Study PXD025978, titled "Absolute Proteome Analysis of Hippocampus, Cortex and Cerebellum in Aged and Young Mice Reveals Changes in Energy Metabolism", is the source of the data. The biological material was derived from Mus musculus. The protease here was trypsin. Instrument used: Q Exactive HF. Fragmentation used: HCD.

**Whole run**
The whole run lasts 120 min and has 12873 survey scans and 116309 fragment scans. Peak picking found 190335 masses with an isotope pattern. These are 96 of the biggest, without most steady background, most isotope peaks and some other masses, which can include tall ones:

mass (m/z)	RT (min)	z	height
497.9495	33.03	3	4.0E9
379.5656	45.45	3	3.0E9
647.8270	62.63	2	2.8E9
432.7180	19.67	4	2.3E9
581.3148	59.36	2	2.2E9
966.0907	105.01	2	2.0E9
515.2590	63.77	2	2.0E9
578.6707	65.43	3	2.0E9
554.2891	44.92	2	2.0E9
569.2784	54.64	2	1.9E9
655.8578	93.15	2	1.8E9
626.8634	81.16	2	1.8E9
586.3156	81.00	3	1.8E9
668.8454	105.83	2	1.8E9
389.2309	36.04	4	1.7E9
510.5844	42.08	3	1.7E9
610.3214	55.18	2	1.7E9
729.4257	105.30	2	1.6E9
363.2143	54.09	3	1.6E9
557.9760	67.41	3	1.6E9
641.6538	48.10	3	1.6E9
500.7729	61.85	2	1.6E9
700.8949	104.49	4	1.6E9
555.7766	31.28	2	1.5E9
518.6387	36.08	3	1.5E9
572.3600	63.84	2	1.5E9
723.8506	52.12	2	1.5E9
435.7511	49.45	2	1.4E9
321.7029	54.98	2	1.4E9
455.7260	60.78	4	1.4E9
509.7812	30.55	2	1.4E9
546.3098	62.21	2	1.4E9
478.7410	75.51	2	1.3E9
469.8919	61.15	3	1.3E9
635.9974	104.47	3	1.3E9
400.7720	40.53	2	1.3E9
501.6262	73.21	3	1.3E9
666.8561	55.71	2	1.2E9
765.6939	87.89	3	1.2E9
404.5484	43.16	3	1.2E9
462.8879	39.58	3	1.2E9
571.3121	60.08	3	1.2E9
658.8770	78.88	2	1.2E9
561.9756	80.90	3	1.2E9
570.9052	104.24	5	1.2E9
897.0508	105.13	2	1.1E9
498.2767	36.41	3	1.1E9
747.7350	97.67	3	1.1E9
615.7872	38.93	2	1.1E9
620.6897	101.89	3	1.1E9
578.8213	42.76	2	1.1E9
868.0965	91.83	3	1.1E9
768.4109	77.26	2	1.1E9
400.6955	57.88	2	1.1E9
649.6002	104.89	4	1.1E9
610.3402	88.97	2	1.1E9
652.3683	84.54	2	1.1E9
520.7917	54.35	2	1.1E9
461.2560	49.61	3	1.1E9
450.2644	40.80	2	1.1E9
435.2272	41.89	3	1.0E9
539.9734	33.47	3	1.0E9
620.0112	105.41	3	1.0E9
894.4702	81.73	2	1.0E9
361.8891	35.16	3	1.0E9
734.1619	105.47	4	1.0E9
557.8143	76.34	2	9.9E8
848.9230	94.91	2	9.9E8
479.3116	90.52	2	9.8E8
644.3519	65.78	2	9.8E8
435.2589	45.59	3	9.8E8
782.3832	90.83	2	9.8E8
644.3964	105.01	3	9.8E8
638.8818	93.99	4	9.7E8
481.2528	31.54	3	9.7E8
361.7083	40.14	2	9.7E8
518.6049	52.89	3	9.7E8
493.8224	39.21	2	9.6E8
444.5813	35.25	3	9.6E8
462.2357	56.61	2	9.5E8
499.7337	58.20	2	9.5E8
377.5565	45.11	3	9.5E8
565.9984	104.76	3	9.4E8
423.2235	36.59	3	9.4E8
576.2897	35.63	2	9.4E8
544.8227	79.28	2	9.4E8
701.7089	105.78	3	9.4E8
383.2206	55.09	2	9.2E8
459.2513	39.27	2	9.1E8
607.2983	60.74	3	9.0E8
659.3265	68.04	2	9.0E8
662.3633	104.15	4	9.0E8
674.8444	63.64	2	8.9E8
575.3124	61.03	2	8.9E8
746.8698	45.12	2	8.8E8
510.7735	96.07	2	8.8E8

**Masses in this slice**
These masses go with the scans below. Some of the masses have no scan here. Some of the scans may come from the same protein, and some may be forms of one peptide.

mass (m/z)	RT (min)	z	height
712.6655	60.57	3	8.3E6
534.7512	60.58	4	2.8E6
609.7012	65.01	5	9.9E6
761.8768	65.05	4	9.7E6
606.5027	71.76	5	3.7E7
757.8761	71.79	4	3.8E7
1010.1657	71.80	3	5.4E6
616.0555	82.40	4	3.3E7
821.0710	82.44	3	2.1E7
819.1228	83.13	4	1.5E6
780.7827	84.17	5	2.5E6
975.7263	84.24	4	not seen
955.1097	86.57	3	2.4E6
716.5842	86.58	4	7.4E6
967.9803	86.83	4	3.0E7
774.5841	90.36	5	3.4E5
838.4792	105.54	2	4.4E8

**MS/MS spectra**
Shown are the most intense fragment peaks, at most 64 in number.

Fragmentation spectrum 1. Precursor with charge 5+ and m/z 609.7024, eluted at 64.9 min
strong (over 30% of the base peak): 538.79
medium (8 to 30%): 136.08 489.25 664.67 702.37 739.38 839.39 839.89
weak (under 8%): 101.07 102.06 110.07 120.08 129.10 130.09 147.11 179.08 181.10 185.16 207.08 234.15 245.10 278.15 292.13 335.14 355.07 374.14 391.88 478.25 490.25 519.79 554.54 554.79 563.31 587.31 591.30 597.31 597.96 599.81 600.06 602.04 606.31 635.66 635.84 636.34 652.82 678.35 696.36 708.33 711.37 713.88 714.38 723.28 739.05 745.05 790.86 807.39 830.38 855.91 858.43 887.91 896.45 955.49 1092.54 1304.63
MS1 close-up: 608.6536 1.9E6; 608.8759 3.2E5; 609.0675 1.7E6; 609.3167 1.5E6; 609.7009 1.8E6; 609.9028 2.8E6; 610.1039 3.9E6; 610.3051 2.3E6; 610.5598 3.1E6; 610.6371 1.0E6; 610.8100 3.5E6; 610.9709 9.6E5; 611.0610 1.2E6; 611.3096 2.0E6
Top candidate: IWRRSYDVPPPPM[Oxidation]EPDHPFYSNISK
Estimated confidence: almost certain
Protein: Phosphoglycerate mutase 1 (Pgam1, Q9DBJ1)
Assignments: 147.11 = y1 | 234.15 = y2 | 711.37 = y6 | 858.43 = y7 | 955.49 = y8 | 478.25 = y8^2+ | 1092.54 = y9 | 1304.63 = y11 | 652.82 = y11^2+ | 790.86 = y13^2+ | 839.39 = y14^2+ | 887.91 = y15^2+ | 489.25 = b7^2+ | 538.79 = b8^2+ | 587.31 = b9^2+ | 391.88 = b9^3+ | 635.84 = b10^2+ | 129.10 = y1-18 | 130.09 = y1-17 | 708.33 = y12-18^2+ | 807.39 = y14-64^2+ | 830.38 = y14-18^2+ | 855.91 = y15-64^2+ | 245.10 = internal PM[Oxidation] | 374.14 = internal PM[Oxidation]E | 563.31 = internal RRSY | 723.28 = internal PM[Oxidation]EPDH | 102.06 = imm(E) | 110.07 = imm(H) | 120.08 = imm(F) | 136.08 = imm(Y) | 636.34 = b10^2+ M+1 | 839.89 = y14^2+ M+1

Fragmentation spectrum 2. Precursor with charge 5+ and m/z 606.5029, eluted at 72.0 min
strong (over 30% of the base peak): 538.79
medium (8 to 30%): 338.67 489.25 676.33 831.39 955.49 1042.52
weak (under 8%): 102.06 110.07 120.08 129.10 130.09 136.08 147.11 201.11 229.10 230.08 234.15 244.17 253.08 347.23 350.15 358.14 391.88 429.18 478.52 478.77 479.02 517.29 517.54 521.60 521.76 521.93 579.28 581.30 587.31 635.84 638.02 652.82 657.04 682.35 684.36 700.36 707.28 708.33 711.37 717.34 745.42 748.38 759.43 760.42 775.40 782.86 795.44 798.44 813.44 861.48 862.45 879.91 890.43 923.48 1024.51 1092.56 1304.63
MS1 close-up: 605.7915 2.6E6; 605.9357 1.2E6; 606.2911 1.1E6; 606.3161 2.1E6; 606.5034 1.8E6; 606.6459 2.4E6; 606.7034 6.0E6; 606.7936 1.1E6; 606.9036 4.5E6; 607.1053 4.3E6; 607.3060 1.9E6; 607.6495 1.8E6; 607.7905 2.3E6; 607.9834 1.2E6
Against scan 1, the neutral mass is about 16.00 Da lighter. Shared peaks include that scan's b10^2+, y1, y2, y6, y8, y9, y11 and y11^2+. Shifted by that mass, divided by the ion's charge: that scan's y13^2+ to 782.86, y14^2+ to 831.39, y15^2+ to 879.91.
Top candidate: IWRRSYDVPPPPMEPDHPFYSNISK
Estimated confidence: almost certain
Protein: Phosphoglycerate mutase 1 (Pgam1, Q9DBJ1)
Assignments: 147.11 = y1 | 234.15 = y2 | 347.23 = y3 | 711.37 = y6 | 955.49 = y8 | 1092.56 = y9 | 1304.63 = y11 | 652.82 = y11^2+ | 717.34 = y12^2+ | 782.86 = y13^2+ | 831.39 = y14^2+ | 879.91 = y15^2+ | 489.25 = b7^2+ | 538.79 = b8^2+ | 587.31 = b9^2+ | 391.88 = b9^3+ | 635.84 = b10^2+ | 684.36 = b11^2+ | 129.10 = y1-18 | 130.09 = y1-17 | 708.33 = y12-18^2+ | 201.11 = internal PM-28 | 229.10 = internal PM | 350.15 = internal PDH | 358.14 = internal PME | 707.28 = internal PMEPDH | 102.06 = imm(E) | 110.07 = imm(H) | 120.08 = imm(F) | 136.08 = imm(Y)

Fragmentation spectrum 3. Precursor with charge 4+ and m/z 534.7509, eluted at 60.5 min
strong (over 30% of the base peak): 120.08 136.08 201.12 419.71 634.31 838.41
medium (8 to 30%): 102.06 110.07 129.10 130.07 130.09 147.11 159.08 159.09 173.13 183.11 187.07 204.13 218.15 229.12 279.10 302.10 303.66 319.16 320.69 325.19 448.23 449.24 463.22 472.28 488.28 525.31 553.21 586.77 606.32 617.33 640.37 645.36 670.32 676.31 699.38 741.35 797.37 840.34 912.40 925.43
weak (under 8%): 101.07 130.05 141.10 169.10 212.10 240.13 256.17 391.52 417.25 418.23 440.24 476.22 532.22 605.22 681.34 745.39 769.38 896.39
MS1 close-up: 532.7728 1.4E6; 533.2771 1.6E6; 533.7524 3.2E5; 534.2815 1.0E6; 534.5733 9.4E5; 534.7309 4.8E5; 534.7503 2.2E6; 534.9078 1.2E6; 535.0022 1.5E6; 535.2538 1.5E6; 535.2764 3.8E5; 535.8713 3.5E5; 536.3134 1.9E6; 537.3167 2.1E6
Top candidate: RFSGWYDADLSPAGHEEAK
Estimated confidence: almost certain
Protein: Phosphoglycerate mutase 1 (Pgam1, Q9DBJ1)
Assignments: 147.11 = y1 | 218.15 = y2 | 670.32 = y6 | 741.35 = y7 | 838.41 = y8 | 419.71 = y8^2+ | 925.43 = y9 | 463.22 = y9^2+ | 448.23 = b4 | 634.31 = b5 | 797.37 = b6 | 912.40 = b7 | 129.10 = y1-18 | 130.09 = y1-17 | 201.12 = y2-17 | 606.32 = a5 | 769.38 = a6 | 141.10 = internal PA-28 | 159.08 = internal DA-28 | 169.10 = internal PA | 187.07 = internal DA | 229.12 = internal DL | 279.10 = internal YD | 302.10 = internal DAD | 102.06 = imm(E) | 110.07 = imm(H) | 120.08 = imm(F) | 136.08 = imm(Y) | 159.09 = imm(W)

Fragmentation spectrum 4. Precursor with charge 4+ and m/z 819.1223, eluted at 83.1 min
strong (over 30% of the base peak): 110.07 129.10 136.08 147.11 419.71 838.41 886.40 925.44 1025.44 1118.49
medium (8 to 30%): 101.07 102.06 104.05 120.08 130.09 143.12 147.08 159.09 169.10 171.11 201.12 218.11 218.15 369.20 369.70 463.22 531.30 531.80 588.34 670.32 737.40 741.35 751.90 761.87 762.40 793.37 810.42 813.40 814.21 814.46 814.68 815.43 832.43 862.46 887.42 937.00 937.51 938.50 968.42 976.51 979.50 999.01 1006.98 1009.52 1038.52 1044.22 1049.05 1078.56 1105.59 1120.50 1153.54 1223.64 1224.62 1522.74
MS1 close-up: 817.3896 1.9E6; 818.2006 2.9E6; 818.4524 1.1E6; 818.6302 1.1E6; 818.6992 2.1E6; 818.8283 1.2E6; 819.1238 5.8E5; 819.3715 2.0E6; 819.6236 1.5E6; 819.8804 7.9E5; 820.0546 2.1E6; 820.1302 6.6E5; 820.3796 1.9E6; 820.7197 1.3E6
Relative to scan 3, this peptide measures about 1137.49 Da heavier. Recurring here: that scan's y1, y2, y6, y7, y8, y8^2+, y9 and y9^2+.
Top candidate: HGESAWNLENRFSGWYDADLSPAGHEEAK
Estimated confidence: highly likely
Protein: Phosphoglycerate mutase 1 (Pgam1, Q9DBJ1)
Assignments: 147.11 = y1 | 218.15 = y2 | 670.32 = y6 | 741.35 = y7 | 838.41 = y8 | 419.71 = y8^2+ | 925.44 = y9 | 463.22 = y9^2+ | 1038.52 = y10 | 1153.54 = y11 | 886.40 = b15^2+ | 1025.44 = b17^2+ | 1118.49 = b19^2+ | 129.10 = y1-18 | 130.09 = y1-17 | 201.12 = y2-17 | 169.10 = internal PA | 102.06 = imm(E) | 110.07 = imm(H) | 120.08 = imm(F) | 136.08 = imm(Y) | 159.09 = imm(W)

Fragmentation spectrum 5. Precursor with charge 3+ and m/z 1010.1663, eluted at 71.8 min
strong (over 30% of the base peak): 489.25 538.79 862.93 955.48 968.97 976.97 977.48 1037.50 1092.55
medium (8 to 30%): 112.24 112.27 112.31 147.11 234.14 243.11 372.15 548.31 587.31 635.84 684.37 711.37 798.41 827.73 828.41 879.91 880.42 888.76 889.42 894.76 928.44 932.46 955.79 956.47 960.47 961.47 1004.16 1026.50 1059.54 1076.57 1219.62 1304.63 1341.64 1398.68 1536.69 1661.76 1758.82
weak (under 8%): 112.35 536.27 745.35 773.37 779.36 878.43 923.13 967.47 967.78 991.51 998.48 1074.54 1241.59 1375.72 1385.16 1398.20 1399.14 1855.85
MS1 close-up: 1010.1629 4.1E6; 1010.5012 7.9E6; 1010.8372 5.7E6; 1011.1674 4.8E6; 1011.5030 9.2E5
Same neutral mass as scan 2, at another charge and at about the same time. Recurring here: that scan's b11^2+, y1, y2, y6, y8, y9, y11 and y15^2+.
Top candidate: IWRRSYDVPPPPMEPDHPFYSNISK
Estimated confidence: almost certain
Protein: Phosphoglycerate mutase 1 (Pgam1, Q9DBJ1)
Assignments: 147.11 = y1 | 234.14 = y2 | 548.31 = y5 | 711.37 = y6 | 955.48 = y8 | 1092.55 = y9 | 1304.63 = y11 | 1661.76 = y14 | 1758.82 = y15 | 879.91 = y15^2+ | 1855.85 = y16 | 928.44 = y16^2+ | 976.97 = y17^2+ | 1026.50 = y18^2+ | 489.25 = b7^2+ | 1076.57 = b8 | 538.79 = b8^2+ | 587.31 = b9^2+ | 635.84 = b10^2+ | 684.37 = b11^2+ | 798.41 = b13^2+ | 862.93 = b14^2+ | 968.97 = b16^2+ | 1037.50 = b17^2+ | 1341.64 = b22^2+ | 1074.54 = y9-18 | 960.47 = b7-17 | 1059.54 = b8-17 | 1004.16 = prec-18^3+ | 880.42 = y15^2+ M+1
Another precursor seems to contribute: NETGGGEGVEVLVNEPYEK/2 at m/z 1010.48, with 536.27 = y4 | 779.36 = y6 | 878.43 = y7 | 991.51 = y8 | 1219.62 = y10 | 1375.72 = y12

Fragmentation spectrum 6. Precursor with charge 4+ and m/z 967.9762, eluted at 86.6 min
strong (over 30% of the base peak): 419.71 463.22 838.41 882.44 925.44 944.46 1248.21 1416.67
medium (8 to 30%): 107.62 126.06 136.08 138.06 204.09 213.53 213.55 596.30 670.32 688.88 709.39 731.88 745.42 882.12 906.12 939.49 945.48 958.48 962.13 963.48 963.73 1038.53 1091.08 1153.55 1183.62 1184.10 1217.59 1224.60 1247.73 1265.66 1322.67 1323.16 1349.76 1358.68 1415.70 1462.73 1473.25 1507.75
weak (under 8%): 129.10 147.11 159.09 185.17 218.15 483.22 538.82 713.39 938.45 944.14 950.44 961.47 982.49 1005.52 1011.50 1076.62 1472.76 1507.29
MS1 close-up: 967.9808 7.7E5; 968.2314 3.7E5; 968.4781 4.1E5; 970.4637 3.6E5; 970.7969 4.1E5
Against scan 4, this peptide measures about 595.42 Da heavier. Shared peaks include that scan's y2, y6, y8, y8^2+, y9, y9^2+, y10 and y11. Shifted by that mass, divided by the ion's charge: that scan's b15^2+ to 1184.10 (b20^2+ here), b17^2+ to 1323.16 (b22^2+ here).
Top candidate: LVLIRHGESAWNLEN[Deamidated]RFSGWYDADLSPAGHEEAK
Estimated confidence: about even
Not ruled out: LVLIRHGESAWNLENRFSGWYDADLSPAGHEEAK picked at isotope +1, less likely
Protein: Phosphoglycerate mutase 1 (Pgam1, Q9DBJ1), if the peptide is right
Assignments (top candidate): 147.11 = y1 | 218.15 = y2 | 670.32 = y6 | 838.41 = y8 | 419.71 = y8^2+ | 925.44 = y9 | 463.22 = y9^2+ | 1038.53 = y10 | 1153.55 = y11 | 1224.60 = y12 | 1076.62 = b10 | 538.82 = b10^2+ | 688.88 = b12^2+ | 745.42 = b13^2+ | 1091.08 = b19^2+ | 1184.10 = b20^2+ | 1265.66 = b21^2+ | 1323.16 = b22^2+ | 882.44 = b22^3+ | 1358.68 = b23^2+ | 906.12 = b23^3+ | 944.46 = b24^3+ | 129.10 = y1-18 | 1507.75 = b26-17^2+ | 185.17 = a2 | 963.48 = prec-18^4+ | 963.73 = prec-17^4+ | 136.08 = imm(Y) | 159.09 = imm(W)

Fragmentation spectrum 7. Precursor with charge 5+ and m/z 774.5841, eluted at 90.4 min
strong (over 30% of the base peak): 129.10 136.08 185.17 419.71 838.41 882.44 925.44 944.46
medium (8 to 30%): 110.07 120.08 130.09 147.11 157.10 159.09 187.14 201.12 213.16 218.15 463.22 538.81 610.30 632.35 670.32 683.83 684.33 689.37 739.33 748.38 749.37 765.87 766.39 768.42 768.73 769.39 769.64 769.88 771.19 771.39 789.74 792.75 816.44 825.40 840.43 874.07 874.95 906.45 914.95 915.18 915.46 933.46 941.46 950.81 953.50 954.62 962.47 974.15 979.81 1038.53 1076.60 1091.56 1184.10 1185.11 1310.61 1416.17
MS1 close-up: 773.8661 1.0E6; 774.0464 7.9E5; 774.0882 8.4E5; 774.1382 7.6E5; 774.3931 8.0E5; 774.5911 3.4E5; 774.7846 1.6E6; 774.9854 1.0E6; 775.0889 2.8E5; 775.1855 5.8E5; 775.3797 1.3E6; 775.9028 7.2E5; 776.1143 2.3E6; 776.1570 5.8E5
Relative to scan 4, this peptide measures about 595.42 Da heavier. Recurring here: scan 4's y1, y2, y6, y8, y8^2+, y9, y9^2+ and y10. Shifted by that mass, divided by the ion's charge: scan 4's b15^2+ to 1184.10 (b20^2+ here).
Top candidate: LVLIRHGESAWN[Deamidated]LENRFSGWYDADLSPAGHEEAK
Estimated confidence: more likely than not
Protein: Phosphoglycerate mutase 1 (Pgam1, Q9DBJ1), if the peptide is right
Assignments: 147.11 = y1 | 218.15 = y2 | 670.32 = y6 | 838.41 = y8 | 419.71 = y8^2+ | 925.44 = y9 | 463.22 = y9^2+ | 1038.53 = y10 | 213.16 = b2 | 1076.60 = b10 | 538.81 = b10^2+ | 689.37 = b12^2+ | 1184.10 = b20^2+ | 789.74 = b20^3+ | 882.44 = b22^3+ | 1416.17 = b24^2+ | 944.46 = b24^3+ | 129.10 = y1-18 | 130.09 = y1-17 | 201.12 = y2-17 | 185.17 = a2 | 110.07 = imm(H) | 120.08 = imm(F) | 136.08 = imm(Y) | 159.09 = imm(W)

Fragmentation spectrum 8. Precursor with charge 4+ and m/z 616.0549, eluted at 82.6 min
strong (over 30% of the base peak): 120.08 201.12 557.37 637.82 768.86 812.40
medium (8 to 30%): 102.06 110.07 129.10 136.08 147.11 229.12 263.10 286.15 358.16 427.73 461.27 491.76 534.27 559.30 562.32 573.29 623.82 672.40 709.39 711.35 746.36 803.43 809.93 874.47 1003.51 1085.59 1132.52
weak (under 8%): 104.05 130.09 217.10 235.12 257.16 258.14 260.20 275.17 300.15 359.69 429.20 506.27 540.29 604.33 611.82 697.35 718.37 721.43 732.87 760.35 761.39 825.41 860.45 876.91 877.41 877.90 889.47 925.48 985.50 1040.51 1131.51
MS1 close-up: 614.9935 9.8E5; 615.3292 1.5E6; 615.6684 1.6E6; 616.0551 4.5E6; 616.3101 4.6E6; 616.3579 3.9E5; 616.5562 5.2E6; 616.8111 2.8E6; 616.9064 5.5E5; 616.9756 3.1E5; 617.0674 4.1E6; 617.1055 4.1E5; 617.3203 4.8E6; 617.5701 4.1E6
Top candidate: RGGQALRDAGYEFDICFTSVQK
Estimated confidence: almost certain
Protein: Phosphoglycerate mutase 1 (Pgam1, Q9DBJ1)
Assignments: 147.11 = y1 | 275.17 = y2 | 461.27 = y4 | 562.32 = y5 | 709.39 = y6 | 812.40 = y7 | 1040.51 = y9 | 427.73 = b8^2+ | 491.76 = b10^2+ | 573.29 = b11^2+ | 637.82 = b12^2+ | 711.35 = b13^2+ | 768.86 = b14^2+ | 825.41 = b15^2+ | 876.91 = b16^2+ | 129.10 = y1-18 | 130.09 = y1-17 | 257.16 = y2-18 | 258.14 = y2-17 | 760.35 = b14-17^2+ | 201.12 = internal DI-28 | 217.10 = internal IC | 229.12 = internal DI | 263.10 = internal FD | 102.06 = imm(E) | 120.08 = imm(F) | 136.08 = imm(Y) | 877.41 = b16^2+ M+1

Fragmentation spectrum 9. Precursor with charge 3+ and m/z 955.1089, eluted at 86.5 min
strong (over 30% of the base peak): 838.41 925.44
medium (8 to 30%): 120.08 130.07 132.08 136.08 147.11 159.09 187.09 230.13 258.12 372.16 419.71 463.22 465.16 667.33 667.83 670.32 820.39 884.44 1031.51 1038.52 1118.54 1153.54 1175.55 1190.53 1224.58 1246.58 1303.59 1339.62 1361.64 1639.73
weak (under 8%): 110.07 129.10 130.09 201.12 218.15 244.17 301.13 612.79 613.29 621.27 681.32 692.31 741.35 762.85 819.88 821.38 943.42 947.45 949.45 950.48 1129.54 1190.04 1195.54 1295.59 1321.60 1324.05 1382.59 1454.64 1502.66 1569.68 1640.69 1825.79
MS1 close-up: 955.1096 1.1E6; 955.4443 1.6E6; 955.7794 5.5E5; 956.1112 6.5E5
Against scan 4, this peptide measures about 410.16 Da lighter. The peaks in common include that scan's y6, y7, y8, y8^2+, y9, y9^2+, y10 and y11. Moved by the same mass, divided by the ion's charge: scan 4's b15^2+ to 681.32 (b11^2+ here).
Top candidate: AWNLENRFSGWYDADLSPAGHEEAK
Estimated confidence: almost certain
Protein: Phosphoglycerate mutase 1 (Pgam1, Q9DBJ1)
Assignments: 147.11 = y1 | 218.15 = y2 | 613.29 = y5 | 670.32 = y6 | 741.35 = y7 | 838.41 = y8 | 419.71 = y8^2+ | 925.44 = y9 | 463.22 = y9^2+ | 1038.52 = y10 | 1153.54 = y11 | 1224.58 = y12 | 612.79 = y12^2+ | 1339.62 = y13 | 1502.66 = y14 | 1190.04 = y21^2+ | 1246.58 = y22^2+ | 1303.59 = y23^2+ | 258.12 = b2 | 372.16 = b3 | 884.44 = b7 | 1031.51 = b8 | 1118.54 = b9 | 1175.55 = b10 | 1361.64 = b11 | 681.32 = b11^2+ | 762.85 = b12^2+ | 1639.73 = b13 | 1825.79 = b15 | 129.10 = y1-18 | 130.09 = y1-17 | 201.12 = y2-17 | 820.39 = y8-18 | 821.38 = y8-17 | 1321.60 = y13-18 | 230.13 = a2 | 301.13 = internal WN | 465.16 = internal YDAD | 110.07 = imm(H) | 120.08 = imm(F) | 136.08 = imm(Y) | 159.09 = imm(W)

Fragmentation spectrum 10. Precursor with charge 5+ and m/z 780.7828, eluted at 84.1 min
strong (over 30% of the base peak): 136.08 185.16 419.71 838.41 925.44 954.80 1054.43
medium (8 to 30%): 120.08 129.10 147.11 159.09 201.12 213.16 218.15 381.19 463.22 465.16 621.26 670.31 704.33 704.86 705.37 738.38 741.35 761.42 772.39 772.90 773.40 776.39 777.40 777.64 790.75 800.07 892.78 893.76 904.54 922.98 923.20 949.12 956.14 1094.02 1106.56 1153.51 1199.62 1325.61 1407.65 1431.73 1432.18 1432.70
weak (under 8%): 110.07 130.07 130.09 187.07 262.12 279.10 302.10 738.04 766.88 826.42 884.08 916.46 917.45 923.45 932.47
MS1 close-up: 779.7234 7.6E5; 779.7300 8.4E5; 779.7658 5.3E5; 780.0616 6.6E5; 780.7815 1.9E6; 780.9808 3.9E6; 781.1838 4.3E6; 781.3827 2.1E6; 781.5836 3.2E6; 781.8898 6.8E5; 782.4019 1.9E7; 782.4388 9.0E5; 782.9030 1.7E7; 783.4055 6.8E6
Top candidate: LVLIRHGESAW[Dioxidation]NLENRFSGWYDADLSPAGHEEAK
Estimated confidence: less likely
Protein: Phosphoglycerate mutase 1 (Pgam1, Q9DBJ1), if the peptide is right
Assignments: 147.11 = y1 | 218.15 = y2 | 670.31 = y6 | 741.35 = y7 | 838.41 = y8 | 419.71 = y8^2+ | 925.44 = y9 | 463.22 = y9^2+ | 213.16 = b2 | 704.86 = b12^2+ | 761.42 = b13^2+ | 1106.56 = b19^2+ | 738.04 = b19^3+ | 1199.62 = b20^2+ | 800.07 = b20^3+ | 892.78 = b22^3+ | 916.46 = b23^3+ | 954.80 = b24^3+ | 129.10 = y1-18 | 130.09 = y1-17 | 201.12 = y2-17 | 185.16 = a2 | 187.07 = internal GE | 279.10 = internal YD | 302.10 = internal DAD | 465.16 = internal YDAD | 621.26 = internal PAGHEE | 110.07 = imm(H) | 120.08 = imm(F) | 136.08 = imm(Y) | 159.09 = imm(W) | 738.38 = b19^3+ M+1

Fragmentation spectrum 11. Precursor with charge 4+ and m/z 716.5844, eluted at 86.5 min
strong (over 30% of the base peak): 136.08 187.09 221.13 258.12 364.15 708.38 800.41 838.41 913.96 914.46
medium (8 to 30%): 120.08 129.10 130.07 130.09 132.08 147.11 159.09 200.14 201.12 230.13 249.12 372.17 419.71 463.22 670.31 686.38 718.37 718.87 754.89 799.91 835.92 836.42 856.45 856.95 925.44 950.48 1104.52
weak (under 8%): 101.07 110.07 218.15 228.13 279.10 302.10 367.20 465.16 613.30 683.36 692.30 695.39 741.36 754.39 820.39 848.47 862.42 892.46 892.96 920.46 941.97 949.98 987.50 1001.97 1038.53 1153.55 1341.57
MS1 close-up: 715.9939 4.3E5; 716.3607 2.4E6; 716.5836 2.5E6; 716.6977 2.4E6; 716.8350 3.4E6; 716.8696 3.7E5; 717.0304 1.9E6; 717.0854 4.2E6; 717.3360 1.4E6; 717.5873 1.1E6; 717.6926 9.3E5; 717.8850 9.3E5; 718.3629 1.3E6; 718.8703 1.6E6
Same neutral mass as scan 9, at another charge and at about the same time. Shared peaks include scan 9's y6, y7, y8, y8^2+, y9, y9^2+, y10 and y11.
Top candidate: AWNLENRFSGWYDADLSPAGHEEAK
Estimated confidence: highly likely
Protein: Phosphoglycerate mutase 1 (Pgam1, Q9DBJ1)
Assignments: 147.11 = y1 | 218.15 = y2 | 613.30 = y5 | 670.31 = y6 | 741.36 = y7 | 838.41 = y8 | 419.71 = y8^2+ | 925.44 = y9 | 463.22 = y9^2+ | 1038.53 = y10 | 1153.55 = y11 | 258.12 = b2 | 372.17 = b3 | 129.10 = y1-18 | 130.09 = y1-17 | 200.14 = y2-18 | 201.12 = y2-17 | 820.39 = y8-18 | 230.13 = a2 | 302.10 = internal DAD | 465.16 = internal YDAD | 110.07 = imm(H) | 120.08 = imm(F) | 136.08 = imm(Y) | 159.09 = imm(W)

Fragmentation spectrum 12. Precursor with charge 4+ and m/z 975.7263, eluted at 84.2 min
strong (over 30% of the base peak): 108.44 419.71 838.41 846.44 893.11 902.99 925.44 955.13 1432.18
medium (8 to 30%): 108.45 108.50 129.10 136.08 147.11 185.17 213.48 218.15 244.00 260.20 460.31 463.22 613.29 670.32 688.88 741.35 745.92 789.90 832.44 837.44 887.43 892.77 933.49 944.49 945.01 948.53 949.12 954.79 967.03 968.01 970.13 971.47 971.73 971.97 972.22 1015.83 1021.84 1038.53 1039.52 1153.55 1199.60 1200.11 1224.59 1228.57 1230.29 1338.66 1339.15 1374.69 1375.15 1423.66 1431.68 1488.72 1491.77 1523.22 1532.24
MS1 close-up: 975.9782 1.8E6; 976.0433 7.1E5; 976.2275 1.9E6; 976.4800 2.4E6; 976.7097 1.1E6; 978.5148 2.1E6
Top candidate: LVLIRHGESAWNLENRFSGW[Dioxidation]YDADLSPAGHEEAK
Estimated confidence: less likely
Protein: Phosphoglycerate mutase 1 (Pgam1, Q9DBJ1), if the peptide is right
Assignments: 147.11 = y1 | 218.15 = y2 | 613.29 = y5 | 670.32 = y6 | 741.35 = y7 | 838.41 = y8 | 419.71 = y8^2+ | 925.44 = y9 | 463.22 = y9^2+ | 1038.53 = y10 | 1153.55 = y11 | 1224.59 = y12 | 688.88 = b12^2+ | 945.01 = b16^2+ | 1199.60 = b20^2+ | 1338.66 = b22^2+ | 892.77 = b22^3+ | 1431.68 = b24^2+ | 954.79 = b24^3+ | 129.10 = y1-18 | 1523.22 = b26-17^2+ | 185.17 = a2 | 971.47 = prec-17^4+ | 136.08 = imm(Y) | 1200.11 = b20^2+ M+1 | 1339.15 = b22^2+ M+1 | 1432.18 = b24^2+ M+1

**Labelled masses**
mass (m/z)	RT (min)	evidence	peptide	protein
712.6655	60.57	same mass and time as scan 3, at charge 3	RFSGWYDADLSPAGHEEAK	Pgam1
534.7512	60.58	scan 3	RFSGWYDADLSPAGHEEAK	Pgam1
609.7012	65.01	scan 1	IWRRSYDVPPPPM[Oxidation]EPDHPFYSNISK	Pgam1
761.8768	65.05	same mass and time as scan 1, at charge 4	IWRRSYDVPPPPM[Oxidation]EPDHPFYSNISK	Pgam1
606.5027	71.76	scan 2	IWRRSYDVPPPPMEPDHPFYSNISK	Pgam1
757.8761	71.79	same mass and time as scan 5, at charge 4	IWRRSYDVPPPPMEPDHPFYSNISK	Pgam1
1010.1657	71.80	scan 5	IWRRSYDVPPPPMEPDHPFYSNISK	Pgam1
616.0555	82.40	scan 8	RGGQALRDAGYEFDICFTSVQK	Pgam1
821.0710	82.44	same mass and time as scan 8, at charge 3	RGGQALRDAGYEFDICFTSVQK	Pgam1
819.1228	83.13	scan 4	HGESAWNLENRFSGWYDADLSPAGHEEAK	Pgam1
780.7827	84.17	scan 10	LVLIRHGESAW[Dioxidation]NLENRFSGWYDADLSPAGHEEAK (only a guess)	Pgam1, if the peptide is right
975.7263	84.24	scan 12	LVLIRHGESAWNLENRFSGW[Dioxidation]YDADLSPAGHEEAK (only a guess)	Pgam1, if the peptide is right
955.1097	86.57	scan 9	AWNLENRFSGWYDADLSPAGHEEAK	Pgam1
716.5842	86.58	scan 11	AWNLENRFSGWYDADLSPAGHEEAK	Pgam1
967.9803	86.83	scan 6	LVLIRHGESAWNLEN[Deamidated]RFSGWYDADLSPAGHEEAK (uncertain)	Pgam1, if the peptide is right
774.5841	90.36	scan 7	LVLIRHGESAWN[Deamidated]LENRFSGWYDADLSPAGHEEAK (uncertain)	Pgam1, if the peptide is right
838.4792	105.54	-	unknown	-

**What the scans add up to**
- Scans 1, 2, 3, 4, 5, 8, 9 and 11: 5 peptides of Phosphoglycerate mutase 1 (Pgam1, Q9DBJ1). These scans cover residues 11-61 and 114-138 of its 254 residues. Scans 6, 7, 10 and 12 may belong here too.